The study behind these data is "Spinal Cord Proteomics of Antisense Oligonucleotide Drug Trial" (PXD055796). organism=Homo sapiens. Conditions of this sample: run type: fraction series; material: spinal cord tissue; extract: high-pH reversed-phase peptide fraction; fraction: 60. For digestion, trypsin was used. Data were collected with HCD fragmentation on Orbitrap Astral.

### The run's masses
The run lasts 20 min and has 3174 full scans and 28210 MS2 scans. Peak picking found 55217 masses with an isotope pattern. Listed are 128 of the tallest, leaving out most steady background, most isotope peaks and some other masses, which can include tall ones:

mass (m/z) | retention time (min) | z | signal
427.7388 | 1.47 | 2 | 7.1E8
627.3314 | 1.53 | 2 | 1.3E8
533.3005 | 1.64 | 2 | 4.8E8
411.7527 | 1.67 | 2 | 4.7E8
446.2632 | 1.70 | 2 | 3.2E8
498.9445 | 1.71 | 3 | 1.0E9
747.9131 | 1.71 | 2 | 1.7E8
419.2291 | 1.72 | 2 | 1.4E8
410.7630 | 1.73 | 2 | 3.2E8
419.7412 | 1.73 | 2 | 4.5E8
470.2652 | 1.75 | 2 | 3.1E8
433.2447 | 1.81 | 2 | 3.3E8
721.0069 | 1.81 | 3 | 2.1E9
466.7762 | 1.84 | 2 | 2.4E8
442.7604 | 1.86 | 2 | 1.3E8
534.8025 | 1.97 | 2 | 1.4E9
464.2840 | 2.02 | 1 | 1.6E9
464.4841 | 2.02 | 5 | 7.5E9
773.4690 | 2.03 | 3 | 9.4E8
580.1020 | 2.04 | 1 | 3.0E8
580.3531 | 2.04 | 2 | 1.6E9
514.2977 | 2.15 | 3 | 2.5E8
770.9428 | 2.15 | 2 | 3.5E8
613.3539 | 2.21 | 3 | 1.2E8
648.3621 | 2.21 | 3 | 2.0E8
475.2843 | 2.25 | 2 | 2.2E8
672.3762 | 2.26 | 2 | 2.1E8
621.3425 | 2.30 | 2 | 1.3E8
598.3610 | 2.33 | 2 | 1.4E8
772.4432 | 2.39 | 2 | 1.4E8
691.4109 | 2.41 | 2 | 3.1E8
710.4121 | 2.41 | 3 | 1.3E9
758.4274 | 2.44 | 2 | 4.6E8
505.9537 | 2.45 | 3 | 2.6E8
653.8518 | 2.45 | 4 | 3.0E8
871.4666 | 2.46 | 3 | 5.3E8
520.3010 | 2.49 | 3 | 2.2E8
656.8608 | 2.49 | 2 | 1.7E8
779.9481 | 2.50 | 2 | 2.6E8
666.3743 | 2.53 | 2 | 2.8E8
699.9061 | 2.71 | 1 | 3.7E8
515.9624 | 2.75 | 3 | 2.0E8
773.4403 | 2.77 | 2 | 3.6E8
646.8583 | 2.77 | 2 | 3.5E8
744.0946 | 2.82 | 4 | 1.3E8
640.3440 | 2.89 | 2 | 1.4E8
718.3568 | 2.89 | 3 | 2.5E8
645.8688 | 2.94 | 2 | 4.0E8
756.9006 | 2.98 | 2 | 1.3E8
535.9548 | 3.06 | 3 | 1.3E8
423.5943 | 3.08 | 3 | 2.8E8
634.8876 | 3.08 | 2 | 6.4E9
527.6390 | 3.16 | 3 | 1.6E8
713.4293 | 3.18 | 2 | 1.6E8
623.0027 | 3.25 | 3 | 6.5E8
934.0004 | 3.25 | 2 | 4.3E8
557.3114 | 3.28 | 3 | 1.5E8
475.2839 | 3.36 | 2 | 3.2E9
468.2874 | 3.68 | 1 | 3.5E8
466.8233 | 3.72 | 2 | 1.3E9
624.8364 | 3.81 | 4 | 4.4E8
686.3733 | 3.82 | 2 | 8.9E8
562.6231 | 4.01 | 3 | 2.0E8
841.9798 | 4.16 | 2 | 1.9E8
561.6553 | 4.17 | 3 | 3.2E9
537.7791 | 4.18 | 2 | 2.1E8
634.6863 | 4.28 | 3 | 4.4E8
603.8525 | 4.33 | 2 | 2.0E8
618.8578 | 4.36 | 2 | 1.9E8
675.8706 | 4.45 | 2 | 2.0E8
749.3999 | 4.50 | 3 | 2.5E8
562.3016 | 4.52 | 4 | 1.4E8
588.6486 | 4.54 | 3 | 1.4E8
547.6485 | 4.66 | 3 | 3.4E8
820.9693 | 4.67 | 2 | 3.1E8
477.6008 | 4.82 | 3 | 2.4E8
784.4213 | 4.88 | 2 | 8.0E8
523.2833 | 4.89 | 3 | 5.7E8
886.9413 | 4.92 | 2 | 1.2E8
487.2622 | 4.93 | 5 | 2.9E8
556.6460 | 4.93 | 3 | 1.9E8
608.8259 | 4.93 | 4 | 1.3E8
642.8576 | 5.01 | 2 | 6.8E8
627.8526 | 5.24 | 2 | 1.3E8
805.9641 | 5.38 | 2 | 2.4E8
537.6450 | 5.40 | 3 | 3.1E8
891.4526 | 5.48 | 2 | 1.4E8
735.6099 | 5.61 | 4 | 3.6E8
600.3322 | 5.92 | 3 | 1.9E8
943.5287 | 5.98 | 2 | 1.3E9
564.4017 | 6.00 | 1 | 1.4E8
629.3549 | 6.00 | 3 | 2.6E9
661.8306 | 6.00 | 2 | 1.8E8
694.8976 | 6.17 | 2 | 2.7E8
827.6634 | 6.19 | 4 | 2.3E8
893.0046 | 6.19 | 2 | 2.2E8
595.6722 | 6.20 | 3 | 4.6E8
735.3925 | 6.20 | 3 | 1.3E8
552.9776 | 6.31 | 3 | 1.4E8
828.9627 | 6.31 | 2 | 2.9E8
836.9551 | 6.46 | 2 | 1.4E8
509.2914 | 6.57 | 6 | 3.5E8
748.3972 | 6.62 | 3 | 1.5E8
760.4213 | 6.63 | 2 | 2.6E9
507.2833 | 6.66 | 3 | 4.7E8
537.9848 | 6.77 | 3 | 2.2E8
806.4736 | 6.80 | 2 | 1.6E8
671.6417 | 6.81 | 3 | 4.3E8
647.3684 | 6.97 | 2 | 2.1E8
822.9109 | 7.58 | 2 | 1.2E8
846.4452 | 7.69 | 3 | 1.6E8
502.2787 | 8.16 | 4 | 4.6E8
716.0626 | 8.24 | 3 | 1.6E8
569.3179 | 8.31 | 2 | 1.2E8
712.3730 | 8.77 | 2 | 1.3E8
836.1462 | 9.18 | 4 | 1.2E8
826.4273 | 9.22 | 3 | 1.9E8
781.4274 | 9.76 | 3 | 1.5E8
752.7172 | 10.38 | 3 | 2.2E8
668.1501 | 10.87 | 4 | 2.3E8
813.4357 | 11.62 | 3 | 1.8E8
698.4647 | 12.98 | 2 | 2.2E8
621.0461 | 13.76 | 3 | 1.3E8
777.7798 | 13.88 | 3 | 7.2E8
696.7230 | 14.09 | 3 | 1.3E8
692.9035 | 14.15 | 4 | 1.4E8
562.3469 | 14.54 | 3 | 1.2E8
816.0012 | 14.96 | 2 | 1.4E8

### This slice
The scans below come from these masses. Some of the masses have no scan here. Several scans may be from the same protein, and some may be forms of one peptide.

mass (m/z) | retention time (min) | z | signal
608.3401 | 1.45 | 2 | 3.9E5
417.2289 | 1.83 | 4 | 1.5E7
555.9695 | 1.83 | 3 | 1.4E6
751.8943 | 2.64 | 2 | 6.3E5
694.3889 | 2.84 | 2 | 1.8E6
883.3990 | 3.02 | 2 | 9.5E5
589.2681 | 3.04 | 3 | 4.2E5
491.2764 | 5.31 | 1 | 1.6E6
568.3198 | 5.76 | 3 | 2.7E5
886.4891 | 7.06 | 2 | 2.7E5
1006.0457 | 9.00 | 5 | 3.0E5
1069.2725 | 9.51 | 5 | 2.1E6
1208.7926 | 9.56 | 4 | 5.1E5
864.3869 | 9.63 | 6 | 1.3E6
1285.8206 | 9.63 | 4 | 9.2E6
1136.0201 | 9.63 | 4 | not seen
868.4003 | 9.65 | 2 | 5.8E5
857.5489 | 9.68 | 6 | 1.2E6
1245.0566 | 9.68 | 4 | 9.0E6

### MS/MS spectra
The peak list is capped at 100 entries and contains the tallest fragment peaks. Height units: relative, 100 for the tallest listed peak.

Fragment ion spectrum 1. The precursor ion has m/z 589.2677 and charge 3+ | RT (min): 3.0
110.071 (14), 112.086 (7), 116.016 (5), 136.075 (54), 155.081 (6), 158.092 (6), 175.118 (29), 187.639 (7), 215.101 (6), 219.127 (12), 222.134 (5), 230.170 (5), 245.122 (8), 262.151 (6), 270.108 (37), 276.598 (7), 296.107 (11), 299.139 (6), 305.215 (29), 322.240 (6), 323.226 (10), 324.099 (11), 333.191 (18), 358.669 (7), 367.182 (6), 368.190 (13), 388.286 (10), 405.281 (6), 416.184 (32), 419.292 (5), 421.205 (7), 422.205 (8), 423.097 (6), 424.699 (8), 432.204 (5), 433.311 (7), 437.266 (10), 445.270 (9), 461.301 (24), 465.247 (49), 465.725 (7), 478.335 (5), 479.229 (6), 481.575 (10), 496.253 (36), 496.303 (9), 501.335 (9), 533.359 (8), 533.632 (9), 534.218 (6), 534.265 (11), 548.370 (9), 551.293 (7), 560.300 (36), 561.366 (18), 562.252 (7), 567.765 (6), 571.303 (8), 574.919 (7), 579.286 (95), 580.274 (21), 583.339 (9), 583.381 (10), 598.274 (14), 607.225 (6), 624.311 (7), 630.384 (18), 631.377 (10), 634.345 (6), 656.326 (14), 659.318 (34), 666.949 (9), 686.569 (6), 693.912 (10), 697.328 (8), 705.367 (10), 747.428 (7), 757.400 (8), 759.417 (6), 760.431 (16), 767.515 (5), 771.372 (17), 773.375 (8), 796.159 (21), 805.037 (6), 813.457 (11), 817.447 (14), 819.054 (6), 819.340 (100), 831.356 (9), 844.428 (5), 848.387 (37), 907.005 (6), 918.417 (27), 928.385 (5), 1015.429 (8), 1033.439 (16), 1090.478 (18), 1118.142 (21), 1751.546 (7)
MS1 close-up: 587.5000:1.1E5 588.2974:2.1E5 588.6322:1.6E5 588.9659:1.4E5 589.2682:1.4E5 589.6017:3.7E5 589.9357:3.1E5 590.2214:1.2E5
Best hit: [+304.2071]-C[+57.0215]NPGDVC[+57.0215]YYASR
Estimated confidence: confident, 99%
Alternative assignments: -
From: Collagen alpha-2(IV) chain (COL4A2, P08572)
Fragment assignments: [(112.086, "imm. R-NH3"), (136.075, "imm. Y"), (155.081, "internal PG"), (158.092, "y1-NH3"), (175.118, "y1"), (215.101, "internal DV"), (245.122, "y2-NH3"), (262.151, "y2"), (270.108, "internal PGD"), (296.107, "internal C[+57.0215]Y-CO"), (305.215, "cleaved tag"), (324.099, "internal C[+57.0215]Y"), (333.191, "y3"), (465.247, "b1"), (479.229, "y4-NH3"), (496.253, "y4"), (551.293, "a2"), (562.252, "b2-NH3"), (579.286, "b2"), (659.318, "y5"), (819.340, "y6"), (831.356, "b5-NH3"), (848.387, "b5"), (918.417, "y7"), (1015.429, "y8-H2O"), (1033.439, "y8"), (1090.478, "y9")]

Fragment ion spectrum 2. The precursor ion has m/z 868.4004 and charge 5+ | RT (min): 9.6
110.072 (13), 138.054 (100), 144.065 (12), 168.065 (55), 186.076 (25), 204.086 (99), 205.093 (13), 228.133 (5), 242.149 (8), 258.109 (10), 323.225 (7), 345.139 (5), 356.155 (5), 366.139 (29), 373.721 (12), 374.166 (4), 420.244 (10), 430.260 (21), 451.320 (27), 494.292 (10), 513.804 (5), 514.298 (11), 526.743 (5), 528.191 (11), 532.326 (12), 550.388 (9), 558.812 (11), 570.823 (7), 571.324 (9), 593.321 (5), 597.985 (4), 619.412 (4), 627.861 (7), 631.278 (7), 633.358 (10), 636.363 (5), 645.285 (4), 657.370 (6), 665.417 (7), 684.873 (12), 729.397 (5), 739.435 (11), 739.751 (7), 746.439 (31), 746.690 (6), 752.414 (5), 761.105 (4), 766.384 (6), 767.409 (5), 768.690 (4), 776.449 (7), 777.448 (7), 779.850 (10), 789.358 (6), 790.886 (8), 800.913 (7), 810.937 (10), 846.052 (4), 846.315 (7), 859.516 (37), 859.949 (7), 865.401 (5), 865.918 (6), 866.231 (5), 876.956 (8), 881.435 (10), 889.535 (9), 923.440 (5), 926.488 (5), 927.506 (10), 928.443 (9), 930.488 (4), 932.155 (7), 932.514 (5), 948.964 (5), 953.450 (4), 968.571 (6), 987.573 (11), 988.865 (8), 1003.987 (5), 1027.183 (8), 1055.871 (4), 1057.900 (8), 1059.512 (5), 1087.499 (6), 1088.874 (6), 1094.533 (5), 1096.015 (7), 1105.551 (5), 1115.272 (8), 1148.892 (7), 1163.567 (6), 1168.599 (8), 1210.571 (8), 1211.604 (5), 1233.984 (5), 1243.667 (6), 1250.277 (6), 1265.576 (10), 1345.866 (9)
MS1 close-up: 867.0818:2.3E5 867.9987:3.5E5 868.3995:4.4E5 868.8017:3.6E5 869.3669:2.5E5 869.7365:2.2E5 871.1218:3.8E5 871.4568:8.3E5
Best hit: no peptide assigned

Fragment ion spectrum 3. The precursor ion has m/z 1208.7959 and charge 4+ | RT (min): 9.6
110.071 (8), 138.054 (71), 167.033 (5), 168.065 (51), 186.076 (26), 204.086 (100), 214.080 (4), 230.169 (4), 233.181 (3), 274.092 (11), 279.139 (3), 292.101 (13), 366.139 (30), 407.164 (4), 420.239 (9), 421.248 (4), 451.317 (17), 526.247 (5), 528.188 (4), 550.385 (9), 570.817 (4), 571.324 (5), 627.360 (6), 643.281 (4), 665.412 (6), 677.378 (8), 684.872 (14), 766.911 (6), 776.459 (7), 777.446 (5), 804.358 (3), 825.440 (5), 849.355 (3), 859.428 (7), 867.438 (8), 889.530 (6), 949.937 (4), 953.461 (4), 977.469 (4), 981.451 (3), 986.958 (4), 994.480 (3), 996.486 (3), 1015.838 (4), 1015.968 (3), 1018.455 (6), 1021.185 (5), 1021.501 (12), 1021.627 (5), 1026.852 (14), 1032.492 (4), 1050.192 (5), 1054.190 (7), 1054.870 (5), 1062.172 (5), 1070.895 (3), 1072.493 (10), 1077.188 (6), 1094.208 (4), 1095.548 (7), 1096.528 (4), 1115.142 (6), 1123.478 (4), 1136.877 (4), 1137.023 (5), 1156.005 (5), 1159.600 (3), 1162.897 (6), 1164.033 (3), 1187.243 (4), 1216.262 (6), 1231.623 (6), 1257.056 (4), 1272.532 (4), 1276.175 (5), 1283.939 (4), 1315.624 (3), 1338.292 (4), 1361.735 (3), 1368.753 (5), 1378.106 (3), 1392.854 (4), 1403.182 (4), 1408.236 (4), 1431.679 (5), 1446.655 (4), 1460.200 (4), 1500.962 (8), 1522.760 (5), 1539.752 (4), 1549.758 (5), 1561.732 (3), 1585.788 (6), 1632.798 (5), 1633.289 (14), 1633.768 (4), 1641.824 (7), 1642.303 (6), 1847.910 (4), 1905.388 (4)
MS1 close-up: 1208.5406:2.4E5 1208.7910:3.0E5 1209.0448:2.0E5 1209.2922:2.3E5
Best hit: unidentified

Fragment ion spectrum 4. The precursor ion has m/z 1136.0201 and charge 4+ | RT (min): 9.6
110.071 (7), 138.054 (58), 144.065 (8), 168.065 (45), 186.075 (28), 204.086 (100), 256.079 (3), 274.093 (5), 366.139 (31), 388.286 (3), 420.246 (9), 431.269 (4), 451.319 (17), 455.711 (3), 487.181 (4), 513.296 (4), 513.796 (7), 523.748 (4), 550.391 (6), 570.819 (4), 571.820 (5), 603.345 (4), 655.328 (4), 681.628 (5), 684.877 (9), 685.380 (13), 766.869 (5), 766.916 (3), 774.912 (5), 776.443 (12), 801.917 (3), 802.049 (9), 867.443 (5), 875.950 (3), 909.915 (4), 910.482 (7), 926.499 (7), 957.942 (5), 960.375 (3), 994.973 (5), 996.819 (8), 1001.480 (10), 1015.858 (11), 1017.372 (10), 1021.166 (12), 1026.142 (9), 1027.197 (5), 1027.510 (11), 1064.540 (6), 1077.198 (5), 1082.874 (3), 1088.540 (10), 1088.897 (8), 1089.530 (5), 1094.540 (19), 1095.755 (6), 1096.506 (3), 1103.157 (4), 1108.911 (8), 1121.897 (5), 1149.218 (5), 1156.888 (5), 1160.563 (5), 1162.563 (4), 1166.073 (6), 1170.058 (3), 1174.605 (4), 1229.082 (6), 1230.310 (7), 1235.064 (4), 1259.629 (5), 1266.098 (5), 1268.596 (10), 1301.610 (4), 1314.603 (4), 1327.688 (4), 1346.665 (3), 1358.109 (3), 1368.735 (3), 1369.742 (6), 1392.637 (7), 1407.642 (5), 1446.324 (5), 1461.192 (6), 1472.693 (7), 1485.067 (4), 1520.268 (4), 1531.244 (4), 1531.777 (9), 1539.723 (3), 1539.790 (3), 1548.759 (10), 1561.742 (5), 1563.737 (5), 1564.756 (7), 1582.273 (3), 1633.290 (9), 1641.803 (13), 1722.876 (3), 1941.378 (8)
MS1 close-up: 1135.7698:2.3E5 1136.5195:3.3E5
Best hit: [+304.2071]-DGSIVIHNLDYSDN[+1460.5288]GTFTC[+57.0215]DVK[+304.2071] picked at isotope +2
Estimated confidence: fairly confident, 90%
Alternative assignments: -
From: Myelin protein P0 (MPZ, P25189)
Fragment assignments: [(110.071, "imm. H"), (138.054, "HexNAc fragment oxonium"), (144.065, "HexNAc fragment oxonium"), (168.065, "HexNAc-2H2O oxonium"), (186.075, "HexNAc-H2O oxonium"), (204.086, "HexNAc oxonium"), (366.139, "HexHexNAc oxonium"), (420.246, "b1"), (451.319, "y1"), (513.796, "b7²⁺"), (550.391, "y2"), (570.819, "b8²⁺"), (684.877, "b10²⁺"), (685.380, "b10²⁺ M+1"), (776.443, "b5"), (867.443, "b13²⁺"), (926.499, "y5"), (994.973, "b16-NH3²⁺"), (1094.540, "Y1³⁺"), (1174.605, "y7"), (1314.603, "b21²⁺"), (1327.688, "y9-H2O"), (1368.735, "b10"), (1369.742, "b10 M+1"), (1539.790, "Y0²⁺")]

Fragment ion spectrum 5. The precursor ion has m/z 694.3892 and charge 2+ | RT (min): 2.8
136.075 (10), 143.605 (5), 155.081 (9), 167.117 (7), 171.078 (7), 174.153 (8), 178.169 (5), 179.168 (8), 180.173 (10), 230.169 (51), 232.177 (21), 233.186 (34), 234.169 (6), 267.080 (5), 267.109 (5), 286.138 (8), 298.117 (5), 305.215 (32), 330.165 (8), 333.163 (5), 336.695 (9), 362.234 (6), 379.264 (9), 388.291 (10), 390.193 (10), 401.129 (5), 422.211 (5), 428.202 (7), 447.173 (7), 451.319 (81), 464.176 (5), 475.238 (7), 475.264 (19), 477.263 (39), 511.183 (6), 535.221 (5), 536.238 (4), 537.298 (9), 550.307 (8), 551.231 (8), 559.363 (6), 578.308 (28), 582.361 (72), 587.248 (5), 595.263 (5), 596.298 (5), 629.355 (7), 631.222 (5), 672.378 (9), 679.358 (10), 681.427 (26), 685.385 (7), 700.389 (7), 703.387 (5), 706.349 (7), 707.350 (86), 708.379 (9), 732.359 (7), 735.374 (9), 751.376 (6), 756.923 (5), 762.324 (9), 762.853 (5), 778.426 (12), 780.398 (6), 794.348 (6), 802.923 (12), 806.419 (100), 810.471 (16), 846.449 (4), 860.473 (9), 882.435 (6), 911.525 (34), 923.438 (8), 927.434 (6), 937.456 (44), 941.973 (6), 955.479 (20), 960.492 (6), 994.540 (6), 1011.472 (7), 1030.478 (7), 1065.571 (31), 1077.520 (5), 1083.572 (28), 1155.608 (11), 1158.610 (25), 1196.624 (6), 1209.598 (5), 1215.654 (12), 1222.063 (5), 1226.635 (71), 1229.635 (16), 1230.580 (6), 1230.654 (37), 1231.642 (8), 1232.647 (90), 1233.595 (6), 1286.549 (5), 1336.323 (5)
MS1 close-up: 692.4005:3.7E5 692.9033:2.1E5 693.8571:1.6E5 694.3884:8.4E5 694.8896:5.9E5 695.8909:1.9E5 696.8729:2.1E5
Best hit: [+304.2071]-GDTEVMK[+304.2071]
Estimated confidence: confident, 99%
Alternative assignments: -
From: Chromogranin-A (CHGA, P10645)
Fragment assignments: [(305.215, "cleaved tag"), (330.165, "internal TEV"), (362.234, "b1"), (451.319, "y1"), (477.263, "b2"), (550.307, "a3"), (578.308, "b3"), (582.361, "y2"), (679.358, "a4"), (681.427, "y3"), (685.385, "prec-H2O²⁺"), (707.350, "b4"), (778.426, "a5"), (806.419, "b5"), (810.471, "y4"), (911.525, "y5"), (937.456, "b6")]

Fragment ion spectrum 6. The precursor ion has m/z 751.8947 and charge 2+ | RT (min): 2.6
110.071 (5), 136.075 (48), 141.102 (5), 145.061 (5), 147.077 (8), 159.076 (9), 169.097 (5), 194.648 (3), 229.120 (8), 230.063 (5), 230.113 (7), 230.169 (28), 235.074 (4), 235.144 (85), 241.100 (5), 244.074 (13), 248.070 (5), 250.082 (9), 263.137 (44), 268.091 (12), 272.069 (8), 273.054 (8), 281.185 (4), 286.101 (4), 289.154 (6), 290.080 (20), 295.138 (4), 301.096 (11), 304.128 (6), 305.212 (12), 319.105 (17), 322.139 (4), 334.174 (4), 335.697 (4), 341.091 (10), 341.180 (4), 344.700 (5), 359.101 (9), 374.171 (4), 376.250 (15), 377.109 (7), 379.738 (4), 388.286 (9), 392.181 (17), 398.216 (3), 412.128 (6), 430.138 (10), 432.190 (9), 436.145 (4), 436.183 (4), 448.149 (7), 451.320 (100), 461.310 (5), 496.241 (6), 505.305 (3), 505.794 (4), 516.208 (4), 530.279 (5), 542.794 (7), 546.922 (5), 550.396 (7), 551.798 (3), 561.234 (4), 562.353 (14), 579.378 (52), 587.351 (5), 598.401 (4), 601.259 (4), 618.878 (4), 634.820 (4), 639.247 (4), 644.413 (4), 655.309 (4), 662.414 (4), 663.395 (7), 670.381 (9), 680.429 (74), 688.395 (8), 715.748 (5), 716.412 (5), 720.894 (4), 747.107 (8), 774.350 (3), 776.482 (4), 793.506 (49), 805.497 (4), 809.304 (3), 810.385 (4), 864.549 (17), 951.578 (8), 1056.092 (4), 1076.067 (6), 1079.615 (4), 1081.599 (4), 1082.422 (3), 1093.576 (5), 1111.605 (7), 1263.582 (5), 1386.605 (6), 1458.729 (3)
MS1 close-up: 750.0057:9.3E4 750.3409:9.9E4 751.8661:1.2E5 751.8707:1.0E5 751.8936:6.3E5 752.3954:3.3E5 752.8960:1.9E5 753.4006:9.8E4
Best hit: YVEC[+57.0215]SALTQK[+304.2071]
Estimated confidence: confident, 99%
Alternative assignments: -
From: Cell division control protein 42 homolog (CDC42, P60953) (or a close relative)
Fragment assignments: [(136.075, "imm. Y"), (159.076, "internal SA"), (229.120, "internal VE"), (230.113, "internal TQ"), (235.144, "a2"), (248.070, "internal C[+57.0215]S"), (263.137, "b2"), (272.069, "internal EC[+57.0215]-H2O"), (290.080, "internal EC[+57.0215]"), (301.096, "internal C[+57.0215]SA-H2O"), (305.212, "cleaved tag"), (319.105, "internal C[+57.0215]SA"), (359.101, "internal EC[+57.0215]S-H2O"), (374.171, "b3-H2O"), (377.109, "internal EC[+57.0215]S"), (392.181, "b3"), (432.190, "internal C[+57.0215]SAL"), (448.149, "internal EC[+57.0215]SA"), (451.320, "y1"), (562.353, "y2-NH3"), (579.378, "y2"), (639.247, "b5"), (662.414, "y3-H2O"), (663.395, "y3-NH3"), (680.429, "y3"), (776.482, "y4-NH3"), (793.506, "y4"), (864.549, "y5"), (951.578, "y6"), (1111.605, "y7")]

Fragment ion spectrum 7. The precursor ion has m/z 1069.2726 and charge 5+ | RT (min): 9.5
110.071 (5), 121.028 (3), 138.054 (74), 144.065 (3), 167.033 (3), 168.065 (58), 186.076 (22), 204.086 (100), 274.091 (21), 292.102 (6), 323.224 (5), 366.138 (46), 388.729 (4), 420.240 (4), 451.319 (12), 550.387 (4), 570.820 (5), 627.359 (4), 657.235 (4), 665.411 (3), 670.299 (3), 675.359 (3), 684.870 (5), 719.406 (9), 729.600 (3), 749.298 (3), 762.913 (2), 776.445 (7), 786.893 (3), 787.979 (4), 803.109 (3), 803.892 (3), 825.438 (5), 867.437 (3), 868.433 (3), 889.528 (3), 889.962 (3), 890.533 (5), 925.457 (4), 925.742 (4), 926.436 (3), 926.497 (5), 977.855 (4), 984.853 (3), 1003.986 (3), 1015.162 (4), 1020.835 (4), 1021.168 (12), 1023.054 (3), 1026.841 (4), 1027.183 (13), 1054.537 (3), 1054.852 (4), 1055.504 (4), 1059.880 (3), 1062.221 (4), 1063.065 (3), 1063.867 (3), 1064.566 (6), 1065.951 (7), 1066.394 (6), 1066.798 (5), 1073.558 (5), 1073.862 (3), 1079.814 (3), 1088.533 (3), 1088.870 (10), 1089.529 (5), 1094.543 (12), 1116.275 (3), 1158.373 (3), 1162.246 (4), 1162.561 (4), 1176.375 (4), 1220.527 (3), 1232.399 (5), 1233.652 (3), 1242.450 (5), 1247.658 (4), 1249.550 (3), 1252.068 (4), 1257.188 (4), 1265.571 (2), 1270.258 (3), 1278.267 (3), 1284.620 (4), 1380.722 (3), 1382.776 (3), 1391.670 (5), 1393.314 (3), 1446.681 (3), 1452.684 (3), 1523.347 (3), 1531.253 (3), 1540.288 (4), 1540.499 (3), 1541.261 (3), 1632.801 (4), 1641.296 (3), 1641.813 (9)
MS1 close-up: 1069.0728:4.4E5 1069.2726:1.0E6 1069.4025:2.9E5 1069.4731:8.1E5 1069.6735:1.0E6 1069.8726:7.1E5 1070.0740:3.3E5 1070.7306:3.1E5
Best hit: [+304.2071]-DGSIVIHNLDYSDN[+2262.8143]GTFTC[+57.0215]DVK[+304.2071] picked at isotope +1
Estimated confidence: fairly confident, 90%
Alternative assignments: -
From: Myelin protein P0 (MPZ, P25189)
Fragment assignments: [(110.071, "imm. H"), (138.054, "HexNAc fragment oxonium"), (144.065, "HexNAc fragment oxonium"), (168.065, "HexNAc-2H2O oxonium"), (186.076, "HexNAc-H2O oxonium"), (204.086, "HexNAc oxonium"), (274.091, "NeuAc-H2O oxonium"), (292.102, "NeuAc oxonium"), (366.138, "HexHexNAc oxonium"), (420.240, "b1"), (451.319, "y1"), (550.387, "y2"), (570.820, "b8²⁺"), (627.359, "b9²⁺"), (657.235, "HexHexNAcNeuAc oxonium"), (665.411, "y3"), (684.870, "b10²⁺"), (776.445, "b5"), (825.438, "y4"), (867.437, "b13²⁺"), (889.528, "b6"), (890.533, "b6 M+1"), (926.497, "y5"), (1026.841, "Y0³⁺"), (1027.183, "Y0³⁺ M+1"), (1073.558, "y6"), (1094.543, "Y1³⁺"), (1162.246, "Y2³⁺"), (1270.258, "Y4³⁺"), (1641.296, "Y1²⁺")]

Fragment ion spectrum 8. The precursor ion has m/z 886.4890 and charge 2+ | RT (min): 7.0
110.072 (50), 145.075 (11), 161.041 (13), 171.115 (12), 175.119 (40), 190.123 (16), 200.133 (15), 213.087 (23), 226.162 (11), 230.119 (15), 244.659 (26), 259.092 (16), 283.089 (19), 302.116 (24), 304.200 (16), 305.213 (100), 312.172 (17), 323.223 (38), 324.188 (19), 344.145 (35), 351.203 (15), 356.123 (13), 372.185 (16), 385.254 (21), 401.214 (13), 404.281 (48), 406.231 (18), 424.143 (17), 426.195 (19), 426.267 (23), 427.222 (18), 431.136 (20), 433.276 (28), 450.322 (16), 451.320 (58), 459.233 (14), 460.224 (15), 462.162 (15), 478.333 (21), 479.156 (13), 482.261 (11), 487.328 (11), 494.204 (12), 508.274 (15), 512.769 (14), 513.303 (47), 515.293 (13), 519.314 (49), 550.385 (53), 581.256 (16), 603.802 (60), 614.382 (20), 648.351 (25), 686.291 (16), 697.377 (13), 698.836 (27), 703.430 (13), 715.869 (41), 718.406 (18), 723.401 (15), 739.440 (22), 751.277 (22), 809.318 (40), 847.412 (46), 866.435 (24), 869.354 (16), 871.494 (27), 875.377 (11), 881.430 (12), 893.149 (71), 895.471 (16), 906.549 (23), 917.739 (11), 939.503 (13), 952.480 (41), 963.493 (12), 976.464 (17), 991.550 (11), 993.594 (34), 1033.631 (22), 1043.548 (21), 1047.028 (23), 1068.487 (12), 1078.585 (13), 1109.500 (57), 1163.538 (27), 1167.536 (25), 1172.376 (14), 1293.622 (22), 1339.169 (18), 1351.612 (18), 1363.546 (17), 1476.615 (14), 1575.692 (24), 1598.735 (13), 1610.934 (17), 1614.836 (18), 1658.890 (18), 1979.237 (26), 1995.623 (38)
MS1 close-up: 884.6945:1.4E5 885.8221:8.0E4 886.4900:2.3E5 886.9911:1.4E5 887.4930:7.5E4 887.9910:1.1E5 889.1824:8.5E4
Best hit: [+304.2071]-VDEMSQDIVK[+304.2071]
Estimated confidence: confident, 99%
Alternative assignments: -
From: Eukaryotic translation initiation factor 3 subunit H (EIF3H, O15372)
Fragment assignments: [(305.213, "cleaved tag"), (404.281, "b1"), (451.320, "y1"), (519.314, "b2"), (550.385, "y2"), (648.351, "b3"), (866.435, "b5"), (906.549, "y5"), (976.464, "b6-H2O"), (993.594, "y6"), (1109.500, "b7")]

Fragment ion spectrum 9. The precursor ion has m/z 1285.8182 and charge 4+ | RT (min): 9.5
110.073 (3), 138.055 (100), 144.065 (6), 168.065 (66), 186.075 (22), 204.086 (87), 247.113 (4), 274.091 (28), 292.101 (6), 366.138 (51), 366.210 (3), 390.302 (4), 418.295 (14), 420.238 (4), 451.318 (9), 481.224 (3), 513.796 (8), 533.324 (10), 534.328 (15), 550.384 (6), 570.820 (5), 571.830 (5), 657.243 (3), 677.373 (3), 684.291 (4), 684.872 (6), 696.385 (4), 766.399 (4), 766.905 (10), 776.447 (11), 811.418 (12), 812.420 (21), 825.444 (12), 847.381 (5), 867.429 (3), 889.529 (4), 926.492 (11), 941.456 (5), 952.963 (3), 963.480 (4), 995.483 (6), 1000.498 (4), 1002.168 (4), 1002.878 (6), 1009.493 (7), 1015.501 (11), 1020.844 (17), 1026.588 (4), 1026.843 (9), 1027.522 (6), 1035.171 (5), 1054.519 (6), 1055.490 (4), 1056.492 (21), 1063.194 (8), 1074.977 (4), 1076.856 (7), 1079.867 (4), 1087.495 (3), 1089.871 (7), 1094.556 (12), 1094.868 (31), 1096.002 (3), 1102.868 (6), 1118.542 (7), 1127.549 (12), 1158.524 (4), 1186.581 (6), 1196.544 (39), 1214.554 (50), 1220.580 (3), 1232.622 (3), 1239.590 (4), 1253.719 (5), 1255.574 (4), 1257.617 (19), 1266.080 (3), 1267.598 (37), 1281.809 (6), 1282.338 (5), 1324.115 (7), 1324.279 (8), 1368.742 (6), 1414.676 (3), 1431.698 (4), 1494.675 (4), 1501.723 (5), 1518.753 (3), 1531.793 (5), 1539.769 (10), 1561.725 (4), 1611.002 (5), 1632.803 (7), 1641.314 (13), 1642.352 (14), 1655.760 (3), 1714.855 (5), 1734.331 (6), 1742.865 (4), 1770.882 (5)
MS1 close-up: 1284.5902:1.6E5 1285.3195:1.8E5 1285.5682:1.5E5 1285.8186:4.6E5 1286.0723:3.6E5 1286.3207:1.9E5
Best hit: [+304.2071]-DGSIVIHNLDYSDN[+2059.7349]GTFTC[+57.0215]DVK[+304.2071] picked at isotope +2
Estimated confidence: fairly confident, 90%
Alternative assignments: -
From: Myelin protein P0 (MPZ, P25189)
Fragment assignments: [(110.073, "imm. H"), (138.055, "HexNAc fragment oxonium"), (144.065, "HexNAc fragment oxonium"), (168.065, "HexNAc-2H2O oxonium"), (186.075, "HexNAc-H2O oxonium"), (204.086, "HexNAc oxonium"), (274.091, "NeuAc-H2O oxonium"), (292.101, "NeuAc oxonium"), (366.138, "HexHexNAc oxonium"), (420.238, "b1"), (451.318, "y1"), (513.796, "b7²⁺"), (550.384, "y2"), (570.820, "b8²⁺"), (657.243, "HexHexNAcNeuAc oxonium"), (677.373, "b4"), (684.872, "b10²⁺"), (766.399, "b11²⁺"), (766.905, "b11²⁺ M+1"), (776.447, "b5"), (825.444, "y4"), (847.381, "y12-NH3²⁺"), (867.429, "b13²⁺"), (889.529, "b6"), (926.492, "y5"), (952.963, "b15²⁺"), (1026.588, "b7"), (1026.843, "Y0³⁺"), (1094.556, "Y1³⁺"), (1118.542, "b18-H2O²⁺"), (1127.549, "b18²⁺"), (1253.719, "b9"), (1324.279, "Y5³⁺"), (1368.742, "b10"), (1531.793, "b11"), (1539.769, "Y0²⁺"), (1641.314, "Y1²⁺"), (1742.865, "Y2²⁺")]

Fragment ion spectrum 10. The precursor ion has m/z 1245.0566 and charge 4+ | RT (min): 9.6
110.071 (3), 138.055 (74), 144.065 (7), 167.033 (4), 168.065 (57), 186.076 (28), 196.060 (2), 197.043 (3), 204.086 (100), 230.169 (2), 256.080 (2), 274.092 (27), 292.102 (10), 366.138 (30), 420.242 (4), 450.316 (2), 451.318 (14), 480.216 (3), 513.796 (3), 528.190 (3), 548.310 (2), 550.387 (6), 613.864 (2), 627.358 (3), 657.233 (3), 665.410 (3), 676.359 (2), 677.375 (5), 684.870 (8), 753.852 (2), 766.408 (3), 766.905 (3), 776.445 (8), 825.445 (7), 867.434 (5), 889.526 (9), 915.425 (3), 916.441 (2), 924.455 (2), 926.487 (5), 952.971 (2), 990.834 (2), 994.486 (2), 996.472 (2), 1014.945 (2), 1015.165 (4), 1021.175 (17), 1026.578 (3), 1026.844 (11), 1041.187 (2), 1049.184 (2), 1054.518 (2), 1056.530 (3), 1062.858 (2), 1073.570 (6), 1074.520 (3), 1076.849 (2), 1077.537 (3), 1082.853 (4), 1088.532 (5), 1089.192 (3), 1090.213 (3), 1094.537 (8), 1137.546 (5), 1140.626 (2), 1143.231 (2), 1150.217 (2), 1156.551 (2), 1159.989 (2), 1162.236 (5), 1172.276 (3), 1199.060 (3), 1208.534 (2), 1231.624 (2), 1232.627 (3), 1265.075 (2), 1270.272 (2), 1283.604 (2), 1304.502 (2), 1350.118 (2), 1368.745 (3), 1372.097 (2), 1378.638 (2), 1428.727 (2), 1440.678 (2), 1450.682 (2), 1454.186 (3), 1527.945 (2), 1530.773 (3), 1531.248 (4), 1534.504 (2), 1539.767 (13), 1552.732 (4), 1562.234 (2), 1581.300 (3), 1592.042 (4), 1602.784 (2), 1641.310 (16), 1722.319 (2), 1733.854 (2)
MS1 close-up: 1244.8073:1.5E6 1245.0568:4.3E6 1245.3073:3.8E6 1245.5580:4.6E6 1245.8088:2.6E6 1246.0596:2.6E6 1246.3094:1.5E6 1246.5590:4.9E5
Best hit: [+304.2071]-DGSIVIHNLDYSDN[+1897.6821]GTFTC[+57.0215]DVK[+304.2071] picked at isotope +1
Estimated confidence: fairly confident, 90%
Alternative assignments: -
From: Myelin protein P0 (MPZ, P25189)
Fragment assignments: [(110.071, "imm. H"), (138.055, "HexNAc fragment oxonium"), (144.065, "HexNAc fragment oxonium"), (168.065, "HexNAc-2H2O oxonium"), (186.076, "HexNAc-H2O oxonium"), (204.086, "HexNAc oxonium"), (274.092, "NeuAc-H2O oxonium"), (292.102, "NeuAc oxonium"), (366.138, "HexHexNAc oxonium"), (420.242, "b1"), (451.318, "y1"), (480.216, "internal HNLD"), (513.796, "b7²⁺"), (528.190, "Hex2HexNAc oxonium"), (550.387, "y2"), (627.358, "b9²⁺"), (657.233, "HexHexNAcNeuAc oxonium"), (665.410, "y3"), (676.359, "b10-NH3²⁺"), (677.375, "b4"), (684.870, "b10²⁺"), (766.408, "b11²⁺"), (766.905, "b11²⁺ M+1"), (776.445, "b5"), (825.445, "y4"), (867.434, "b13²⁺"), (889.526, "b6"), (924.455, "b14²⁺"), (926.487, "y5"), (952.971, "b15²⁺"), (994.486, "b16-H2O²⁺"), (1026.578, "b7"), (1026.844, "Y0³⁺"), (1056.530, "y6-NH3"), (1073.570, "y6"), (1094.537, "Y1³⁺"), (1140.626, "b8"), (1143.231, "Y1+Fuc³⁺"), (1162.236, "Y2³⁺"), (1199.060, "b19-NH3²⁺"), (1231.624, "y8"), (1232.627, "y8 M+1"), (1265.075, "b20²⁺"), (1270.272, "Y4³⁺"), (1368.745, "b10"), (1539.767, "Y0²⁺"), (1641.310, "Y1²⁺"), (1733.854, "b13")]

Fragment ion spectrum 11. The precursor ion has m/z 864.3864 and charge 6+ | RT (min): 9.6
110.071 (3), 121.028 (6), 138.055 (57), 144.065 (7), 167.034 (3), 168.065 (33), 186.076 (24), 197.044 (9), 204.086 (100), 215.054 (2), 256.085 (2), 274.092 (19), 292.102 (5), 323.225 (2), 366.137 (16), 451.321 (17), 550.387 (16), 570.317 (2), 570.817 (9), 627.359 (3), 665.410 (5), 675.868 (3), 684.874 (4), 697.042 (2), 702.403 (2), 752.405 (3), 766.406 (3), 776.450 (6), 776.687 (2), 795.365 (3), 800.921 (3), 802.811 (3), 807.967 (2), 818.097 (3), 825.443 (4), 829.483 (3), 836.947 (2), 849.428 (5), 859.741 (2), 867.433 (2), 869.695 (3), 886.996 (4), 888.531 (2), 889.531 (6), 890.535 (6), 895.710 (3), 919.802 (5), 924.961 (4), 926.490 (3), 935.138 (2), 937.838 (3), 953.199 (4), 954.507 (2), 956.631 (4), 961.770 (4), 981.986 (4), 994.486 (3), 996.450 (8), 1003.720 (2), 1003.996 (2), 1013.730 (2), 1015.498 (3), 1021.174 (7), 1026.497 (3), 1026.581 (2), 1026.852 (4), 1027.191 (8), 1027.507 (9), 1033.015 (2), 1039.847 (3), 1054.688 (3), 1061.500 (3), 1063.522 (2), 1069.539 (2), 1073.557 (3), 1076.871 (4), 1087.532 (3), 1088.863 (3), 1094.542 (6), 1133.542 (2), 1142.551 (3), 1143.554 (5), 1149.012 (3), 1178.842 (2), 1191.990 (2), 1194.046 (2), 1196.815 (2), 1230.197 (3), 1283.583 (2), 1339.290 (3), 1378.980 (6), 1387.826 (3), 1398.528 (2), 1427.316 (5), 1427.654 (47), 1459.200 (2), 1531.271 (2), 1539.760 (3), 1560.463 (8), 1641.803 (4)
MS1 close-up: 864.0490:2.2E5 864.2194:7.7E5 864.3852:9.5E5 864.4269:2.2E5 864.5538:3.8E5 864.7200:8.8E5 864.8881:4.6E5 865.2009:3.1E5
Best hit: [+304.2071]-DGSIVIHNLDYSDN[+2100.7615]GTFTC[+57.0215]DVK[+304.2071] picked at isotope +2
Estimated confidence: fairly confident, 90%
Alternative assignments: -
From: Myelin protein P0 (MPZ, P25189)
Fragment assignments: [(110.071, "imm. H"), (138.055, "HexNAc fragment oxonium"), (144.065, "HexNAc fragment oxonium"), (168.065, "HexNAc-2H2O oxonium"), (186.076, "HexNAc-H2O oxonium"), (204.086, "HexNAc oxonium"), (274.092, "NeuAc-H2O oxonium"), (292.102, "NeuAc oxonium"), (366.137, "HexHexNAc oxonium"), (451.321, "y1"), (550.387, "y2"), (570.817, "b8²⁺"), (627.359, "b9²⁺"), (665.410, "y3"), (675.868, "b10-H2O²⁺"), (684.874, "b10²⁺"), (766.406, "b11²⁺"), (776.450, "b5"), (800.921, "b12-H2O²⁺"), (825.443, "y4"), (867.433, "b13²⁺"), (889.531, "b6"), (890.535, "b6 M+1"), (926.490, "y5"), (994.486, "b16-H2O²⁺"), (1026.581, "b7"), (1026.852, "Y0³⁺"), (1027.191, "Y0³⁺ M+1"), (1073.557, "y6"), (1094.542, "Y1³⁺"), (1539.760, "Y0²⁺")]

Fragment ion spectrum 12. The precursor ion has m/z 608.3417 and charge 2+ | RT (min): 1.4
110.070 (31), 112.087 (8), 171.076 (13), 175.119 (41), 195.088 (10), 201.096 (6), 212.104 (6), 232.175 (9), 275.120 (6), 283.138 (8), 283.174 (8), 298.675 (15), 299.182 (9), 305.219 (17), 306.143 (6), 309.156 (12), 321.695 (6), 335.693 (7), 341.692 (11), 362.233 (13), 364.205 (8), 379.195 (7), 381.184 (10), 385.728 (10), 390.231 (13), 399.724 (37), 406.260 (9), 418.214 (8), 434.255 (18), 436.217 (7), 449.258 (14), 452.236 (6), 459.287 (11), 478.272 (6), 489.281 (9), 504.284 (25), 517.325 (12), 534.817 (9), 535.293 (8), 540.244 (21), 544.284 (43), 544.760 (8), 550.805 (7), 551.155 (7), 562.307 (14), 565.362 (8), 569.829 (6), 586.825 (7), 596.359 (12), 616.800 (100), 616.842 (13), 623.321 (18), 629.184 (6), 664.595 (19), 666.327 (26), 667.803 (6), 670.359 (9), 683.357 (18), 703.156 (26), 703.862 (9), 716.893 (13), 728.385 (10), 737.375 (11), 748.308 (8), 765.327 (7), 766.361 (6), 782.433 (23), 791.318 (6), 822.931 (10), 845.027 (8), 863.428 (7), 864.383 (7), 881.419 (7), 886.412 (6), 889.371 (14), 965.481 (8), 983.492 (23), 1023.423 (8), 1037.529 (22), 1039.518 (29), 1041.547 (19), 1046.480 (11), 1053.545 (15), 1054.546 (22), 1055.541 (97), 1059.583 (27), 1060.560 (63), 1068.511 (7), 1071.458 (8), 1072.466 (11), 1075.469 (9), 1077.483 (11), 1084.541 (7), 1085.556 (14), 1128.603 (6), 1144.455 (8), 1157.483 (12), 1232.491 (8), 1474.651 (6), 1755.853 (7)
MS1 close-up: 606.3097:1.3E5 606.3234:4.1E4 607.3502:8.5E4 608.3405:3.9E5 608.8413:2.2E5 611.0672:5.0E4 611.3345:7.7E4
Best hit: [+304.2071]-EVHGAVGSR
Estimated confidence: confident, 98%
Alternative assignments: -
From: Myelin protein P0 (MPZ, P25189)
Fragment assignments: [(110.070, "imm. H"), (112.087, "imm. R-NH3"), (175.119, "y1"), (364.205, "b4²⁺"), (399.724, "b5²⁺"), (406.260, "a1"), (434.255, "b1"), (449.258, "b6²⁺"), (489.281, "y5"), (666.327, "y7-NH3"), (683.357, "y7")]

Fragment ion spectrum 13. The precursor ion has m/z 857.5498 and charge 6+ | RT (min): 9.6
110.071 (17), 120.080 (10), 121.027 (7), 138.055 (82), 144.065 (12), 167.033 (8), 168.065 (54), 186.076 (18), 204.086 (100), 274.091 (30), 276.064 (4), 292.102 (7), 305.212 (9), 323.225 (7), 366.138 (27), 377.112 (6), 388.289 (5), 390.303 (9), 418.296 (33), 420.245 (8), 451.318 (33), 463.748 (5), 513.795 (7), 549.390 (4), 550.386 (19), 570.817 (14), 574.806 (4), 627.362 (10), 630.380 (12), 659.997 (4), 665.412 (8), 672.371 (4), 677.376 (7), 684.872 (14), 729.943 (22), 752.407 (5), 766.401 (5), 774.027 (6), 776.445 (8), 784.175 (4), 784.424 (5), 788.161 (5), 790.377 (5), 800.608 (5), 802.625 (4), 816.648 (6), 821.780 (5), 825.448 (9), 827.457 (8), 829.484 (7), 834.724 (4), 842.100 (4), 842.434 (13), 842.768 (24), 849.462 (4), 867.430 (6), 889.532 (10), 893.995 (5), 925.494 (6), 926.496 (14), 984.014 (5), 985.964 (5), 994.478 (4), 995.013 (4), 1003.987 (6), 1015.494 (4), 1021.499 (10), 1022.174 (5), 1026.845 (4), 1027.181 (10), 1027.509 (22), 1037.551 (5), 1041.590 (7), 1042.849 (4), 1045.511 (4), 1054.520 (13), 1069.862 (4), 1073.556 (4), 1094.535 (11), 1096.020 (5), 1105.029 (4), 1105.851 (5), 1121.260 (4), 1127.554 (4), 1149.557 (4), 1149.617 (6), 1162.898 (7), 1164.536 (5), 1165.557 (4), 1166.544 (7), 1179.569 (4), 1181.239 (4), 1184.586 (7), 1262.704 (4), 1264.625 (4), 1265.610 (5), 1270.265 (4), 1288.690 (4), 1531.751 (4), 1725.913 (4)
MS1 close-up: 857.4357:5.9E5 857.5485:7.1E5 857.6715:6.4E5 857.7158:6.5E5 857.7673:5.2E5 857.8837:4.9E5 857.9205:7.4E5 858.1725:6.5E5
Best hit: [+304.2071]-DGSIVIHNLDYSDN[+2059.7349]GTFTC[+57.0215]DVK[+304.2071] picked at isotope +2
Estimated confidence: fairly confident, 90%
Alternative assignments: -
From: Myelin protein P0 (MPZ, P25189)
Fragment assignments: [(110.071, "imm. H"), (120.080, "imm. F"), (138.055, "HexNAc fragment oxonium"), (144.065, "HexNAc fragment oxonium"), (168.065, "HexNAc-2H2O oxonium"), (186.076, "HexNAc-H2O oxonium"), (204.086, "HexNAc oxonium"), (274.091, "NeuAc-H2O oxonium"), (276.064, "internal C[+57.0215]D"), (292.102, "NeuAc oxonium"), (305.212, "cleaved tag"), (366.138, "HexHexNAc oxonium"), (377.112, "internal TC[+57.0215]D"), (420.245, "b1"), (451.318, "y1"), (463.748, "y5²⁺"), (513.795, "b7²⁺"), (550.386, "y2"), (570.817, "b8²⁺"), (627.362, "b9²⁺"), (665.412, "y3"), (677.376, "b4"), (684.872, "b10²⁺"), (766.401, "b11²⁺"), (776.445, "b5"), (825.448, "y4"), (867.430, "b13²⁺"), (889.532, "b6"), (926.496, "y5"), (994.478, "b16-H2O²⁺"), (1026.845, "Y0³⁺"), (1027.181, "Y0³⁺ M+1"), (1027.509, "Y0³⁺ M+2"), (1073.556, "y6"), (1094.535, "Y1³⁺"), (1127.554, "b18²⁺"), (1270.265, "Y4³⁺")]

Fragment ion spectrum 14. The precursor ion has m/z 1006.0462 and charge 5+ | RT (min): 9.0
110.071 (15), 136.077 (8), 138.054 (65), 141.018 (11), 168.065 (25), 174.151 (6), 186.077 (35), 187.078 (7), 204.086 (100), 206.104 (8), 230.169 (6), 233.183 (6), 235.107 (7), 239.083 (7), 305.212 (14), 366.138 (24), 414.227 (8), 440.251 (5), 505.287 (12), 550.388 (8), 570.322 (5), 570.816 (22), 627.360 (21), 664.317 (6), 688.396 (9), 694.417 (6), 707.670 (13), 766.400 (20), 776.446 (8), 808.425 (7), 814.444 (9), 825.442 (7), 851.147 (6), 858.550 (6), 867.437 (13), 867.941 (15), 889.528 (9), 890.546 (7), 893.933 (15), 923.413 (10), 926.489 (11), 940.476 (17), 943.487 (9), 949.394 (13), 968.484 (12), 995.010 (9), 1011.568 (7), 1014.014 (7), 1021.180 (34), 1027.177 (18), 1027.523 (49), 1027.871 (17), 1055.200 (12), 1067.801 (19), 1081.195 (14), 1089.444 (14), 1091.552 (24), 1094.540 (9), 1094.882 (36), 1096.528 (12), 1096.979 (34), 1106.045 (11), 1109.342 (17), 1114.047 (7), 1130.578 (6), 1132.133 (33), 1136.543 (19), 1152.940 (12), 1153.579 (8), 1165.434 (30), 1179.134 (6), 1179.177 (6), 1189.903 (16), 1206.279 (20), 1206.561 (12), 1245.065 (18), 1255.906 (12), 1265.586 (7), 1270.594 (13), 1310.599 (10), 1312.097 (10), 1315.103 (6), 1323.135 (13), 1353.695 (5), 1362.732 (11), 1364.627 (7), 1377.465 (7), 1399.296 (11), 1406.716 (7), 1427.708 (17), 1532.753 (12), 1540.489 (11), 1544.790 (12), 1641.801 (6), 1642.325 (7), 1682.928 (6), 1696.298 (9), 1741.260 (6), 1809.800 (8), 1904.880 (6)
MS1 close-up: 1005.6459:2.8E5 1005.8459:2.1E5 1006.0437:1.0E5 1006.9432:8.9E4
Best hit: [+304.2071]-DGSIVIHNLDYSDN[+1946.6873]GTFTC[+57.0215]DVK[+304.2071] picked at isotope +1
Estimated confidence: fairly confident, 90%
Alternative assignments: -
From: Myelin protein P0 (MPZ, P25189)
Fragment assignments: [(110.071, "imm. H"), (136.077, "imm. Y"), (138.054, "HexNAc fragment oxonium"), (168.065, "HexNAc-2H2O oxonium"), (186.077, "HexNAc-H2O oxonium"), (204.086, "HexNAc oxonium"), (305.212, "cleaved tag"), (366.138, "HexHexNAc oxonium"), (550.388, "y2"), (570.816, "b8²⁺"), (627.360, "b9²⁺"), (766.400, "b11²⁺"), (776.446, "b5"), (808.425, "y4-NH3"), (825.442, "y4"), (867.437, "b13²⁺"), (867.941, "b13²⁺ M+1"), (889.528, "b6"), (926.489, "y5"), (1094.540, "Y1³⁺"), (1094.882, "Y1³⁺ M+1"), (1904.880, "Y4²⁺")]

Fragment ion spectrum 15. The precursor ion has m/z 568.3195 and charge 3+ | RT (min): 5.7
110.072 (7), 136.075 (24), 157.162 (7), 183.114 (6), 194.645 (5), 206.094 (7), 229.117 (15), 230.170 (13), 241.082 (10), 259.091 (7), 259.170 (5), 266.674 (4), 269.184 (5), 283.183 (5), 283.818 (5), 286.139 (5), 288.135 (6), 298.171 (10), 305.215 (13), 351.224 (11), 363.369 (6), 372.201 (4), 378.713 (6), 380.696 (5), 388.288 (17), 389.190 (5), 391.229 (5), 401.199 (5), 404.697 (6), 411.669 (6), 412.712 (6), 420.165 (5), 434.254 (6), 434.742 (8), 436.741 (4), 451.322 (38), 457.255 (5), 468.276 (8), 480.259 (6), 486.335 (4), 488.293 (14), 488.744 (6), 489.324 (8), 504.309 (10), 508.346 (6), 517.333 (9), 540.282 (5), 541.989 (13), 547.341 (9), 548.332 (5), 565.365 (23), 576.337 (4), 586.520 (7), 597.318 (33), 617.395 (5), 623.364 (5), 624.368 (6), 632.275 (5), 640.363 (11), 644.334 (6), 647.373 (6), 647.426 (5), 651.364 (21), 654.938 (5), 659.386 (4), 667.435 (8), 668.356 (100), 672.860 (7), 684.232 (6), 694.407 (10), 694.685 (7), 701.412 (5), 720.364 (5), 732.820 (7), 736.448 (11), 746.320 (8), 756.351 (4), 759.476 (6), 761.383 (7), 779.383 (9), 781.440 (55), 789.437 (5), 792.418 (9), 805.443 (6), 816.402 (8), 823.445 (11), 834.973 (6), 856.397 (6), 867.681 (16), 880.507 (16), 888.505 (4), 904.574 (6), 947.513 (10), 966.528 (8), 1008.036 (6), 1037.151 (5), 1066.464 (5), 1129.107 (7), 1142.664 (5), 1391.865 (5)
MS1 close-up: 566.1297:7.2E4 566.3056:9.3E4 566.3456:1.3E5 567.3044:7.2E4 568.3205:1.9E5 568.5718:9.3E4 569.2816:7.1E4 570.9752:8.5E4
Best hit: [+304.2071]-YEAIVEENK[+304.2071]
Estimated confidence: confident, 99%
Alternative assignments: -
From: c-Myc-binding protein (MYCBP, Q99417)
Fragment assignments: [(136.075, "imm. Y"), (283.183, "y2²⁺"), (305.215, "cleaved tag"), (451.322, "y1"), (468.276, "b1"), (548.332, "y2-NH3"), (565.365, "y2"), (597.318, "b2"), (640.363, "a3"), (668.356, "b3"), (694.407, "y3"), (781.440, "b4"), (805.443, "y4-H2O"), (823.445, "y4"), (880.507, "b5")]

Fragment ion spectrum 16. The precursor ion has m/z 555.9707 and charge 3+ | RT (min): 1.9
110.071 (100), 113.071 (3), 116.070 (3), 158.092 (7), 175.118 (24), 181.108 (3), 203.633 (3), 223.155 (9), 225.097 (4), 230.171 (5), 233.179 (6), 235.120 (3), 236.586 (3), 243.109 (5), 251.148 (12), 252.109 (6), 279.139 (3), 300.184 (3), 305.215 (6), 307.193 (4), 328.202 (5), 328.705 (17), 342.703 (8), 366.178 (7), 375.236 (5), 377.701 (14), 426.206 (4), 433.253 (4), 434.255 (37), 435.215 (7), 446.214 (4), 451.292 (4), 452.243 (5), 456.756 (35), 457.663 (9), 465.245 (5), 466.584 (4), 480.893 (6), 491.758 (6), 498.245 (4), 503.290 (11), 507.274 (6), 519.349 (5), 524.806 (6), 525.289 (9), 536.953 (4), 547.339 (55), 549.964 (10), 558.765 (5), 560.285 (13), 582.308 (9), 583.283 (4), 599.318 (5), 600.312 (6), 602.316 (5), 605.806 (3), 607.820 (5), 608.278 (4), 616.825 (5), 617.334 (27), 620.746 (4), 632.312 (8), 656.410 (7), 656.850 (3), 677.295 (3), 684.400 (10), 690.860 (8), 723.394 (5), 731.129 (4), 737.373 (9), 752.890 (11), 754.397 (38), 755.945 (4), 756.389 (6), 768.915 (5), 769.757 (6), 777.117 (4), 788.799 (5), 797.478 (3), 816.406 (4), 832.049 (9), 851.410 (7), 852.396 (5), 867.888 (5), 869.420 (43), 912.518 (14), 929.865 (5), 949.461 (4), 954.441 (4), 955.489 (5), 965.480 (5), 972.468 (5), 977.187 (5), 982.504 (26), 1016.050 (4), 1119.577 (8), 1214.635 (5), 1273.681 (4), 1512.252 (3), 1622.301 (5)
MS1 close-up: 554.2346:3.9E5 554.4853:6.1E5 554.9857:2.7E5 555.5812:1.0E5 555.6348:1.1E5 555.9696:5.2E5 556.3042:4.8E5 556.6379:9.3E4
Best hit: [+304.2071]-ELHLDHNQISR
Estimated confidence: confident, 99%
Alternative assignments: -
From: Fibromodulin (FMOD, Q06828)
Fragment assignments: [(110.071, "imm. H"), (158.092, "y1-NH3"), (175.118, "y1"), (223.155, "internal LH-CO"), (243.109, "internal NQ"), (251.148, "internal LH"), (252.109, "internal HN"), (305.215, "cleaved tag"), (342.703, "b3²⁺"), (366.178, "internal HLD"), (375.236, "y3"), (377.701, "y6²⁺"), (426.206, "y7-H2O²⁺"), (434.255, "b1"), (435.215, "y7²⁺"), (456.756, "b5²⁺"), (491.758, "y8²⁺"), (503.290, "y4"), (519.349, "a2"), (525.289, "b6²⁺"), (547.339, "b2"), (549.964, "prec-H2O³⁺"), (560.285, "y9²⁺"), (582.308, "b7²⁺"), (599.318, "y5-H2O"), (600.312, "y5-NH3"), (607.820, "y10-H2O²⁺"), (616.825, "y10²⁺"), (617.334, "y5"), (656.410, "a3"), (684.400, "b3"), (737.373, "y6-NH3"), (754.397, "y6"), (797.478, "b4"), (851.410, "y7-H2O"), (852.396, "y7-NH3"), (869.420, "y7"), (912.518, "b5"), (965.480, "y8-NH3"), (982.504, "y8"), (1119.577, "y9"), (1214.635, "y10-H2O")]

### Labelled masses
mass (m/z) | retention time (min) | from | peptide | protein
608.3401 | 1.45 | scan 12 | [+304.2071]-EVHGAVGSR | MPZ
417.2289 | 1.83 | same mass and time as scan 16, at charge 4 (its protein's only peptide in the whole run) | [+304.2071]-ELHLDHNQISR | FMOD (rests on one peptide)
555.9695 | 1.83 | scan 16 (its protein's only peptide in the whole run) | [+304.2071]-ELHLDHNQISR | FMOD (rests on one peptide)
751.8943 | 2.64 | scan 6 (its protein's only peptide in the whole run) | YVEC[+57.0215]SALTQK[+304.2071] | CDC42 (or a close relative) (rests on one peptide)
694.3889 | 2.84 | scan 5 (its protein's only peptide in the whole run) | [+304.2071]-GDTEVMK[+304.2071] | CHGA (rests on one peptide)
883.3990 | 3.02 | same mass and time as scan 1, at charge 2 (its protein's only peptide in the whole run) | [+304.2071]-C[+57.0215]NPGDVC[+57.0215]YYASR | COL4A2 (rests on one peptide)
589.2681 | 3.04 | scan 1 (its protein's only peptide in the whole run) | [+304.2071]-C[+57.0215]NPGDVC[+57.0215]YYASR | COL4A2 (rests on one peptide)
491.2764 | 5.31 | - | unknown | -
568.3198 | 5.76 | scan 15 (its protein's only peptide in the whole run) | [+304.2071]-YEAIVEENK[+304.2071] | MYCBP (rests on one peptide)
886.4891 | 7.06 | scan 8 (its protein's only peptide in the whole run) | [+304.2071]-VDEMSQDIVK[+304.2071] | EIF3H (rests on one peptide)
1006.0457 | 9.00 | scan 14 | [+304.2071]-DGSIVIHNLDYSDN[+1946.6873]GTFTC[+57.0215]DVK[+304.2071] picked at isotope +1 | MPZ
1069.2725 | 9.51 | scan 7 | [+304.2071]-DGSIVIHNLDYSDN[+2262.8143]GTFTC[+57.0215]DVK[+304.2071] picked at isotope +1 | MPZ
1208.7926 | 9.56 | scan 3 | unknown | -
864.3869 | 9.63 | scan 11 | [+304.2071]-DGSIVIHNLDYSDN[+2100.7615]GTFTC[+57.0215]DVK[+304.2071] picked at isotope +2 | MPZ
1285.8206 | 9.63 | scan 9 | [+304.2071]-DGSIVIHNLDYSDN[+2059.7349]GTFTC[+57.0215]DVK[+304.2071] picked at isotope +2 | MPZ
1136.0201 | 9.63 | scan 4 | [+304.2071]-DGSIVIHNLDYSDN[+1460.5288]GTFTC[+57.0215]DVK[+304.2071] picked at isotope +2 | MPZ
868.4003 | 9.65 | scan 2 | unknown | -
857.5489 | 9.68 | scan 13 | [+304.2071]-DGSIVIHNLDYSDN[+2059.7349]GTFTC[+57.0215]DVK[+304.2071] picked at isotope +2 | MPZ
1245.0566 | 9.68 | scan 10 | [+304.2071]-DGSIVIHNLDYSDN[+1897.6821]GTFTC[+57.0215]DVK[+304.2071] picked at isotope +1 | MPZ

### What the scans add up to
- Scans 4, 7, 9, 10, 11, 12, 13 and 14: 2 peptides of Myelin protein P0 (MPZ, P25189). These scans cover residues 37-45 and 109-130 of its 248 residues.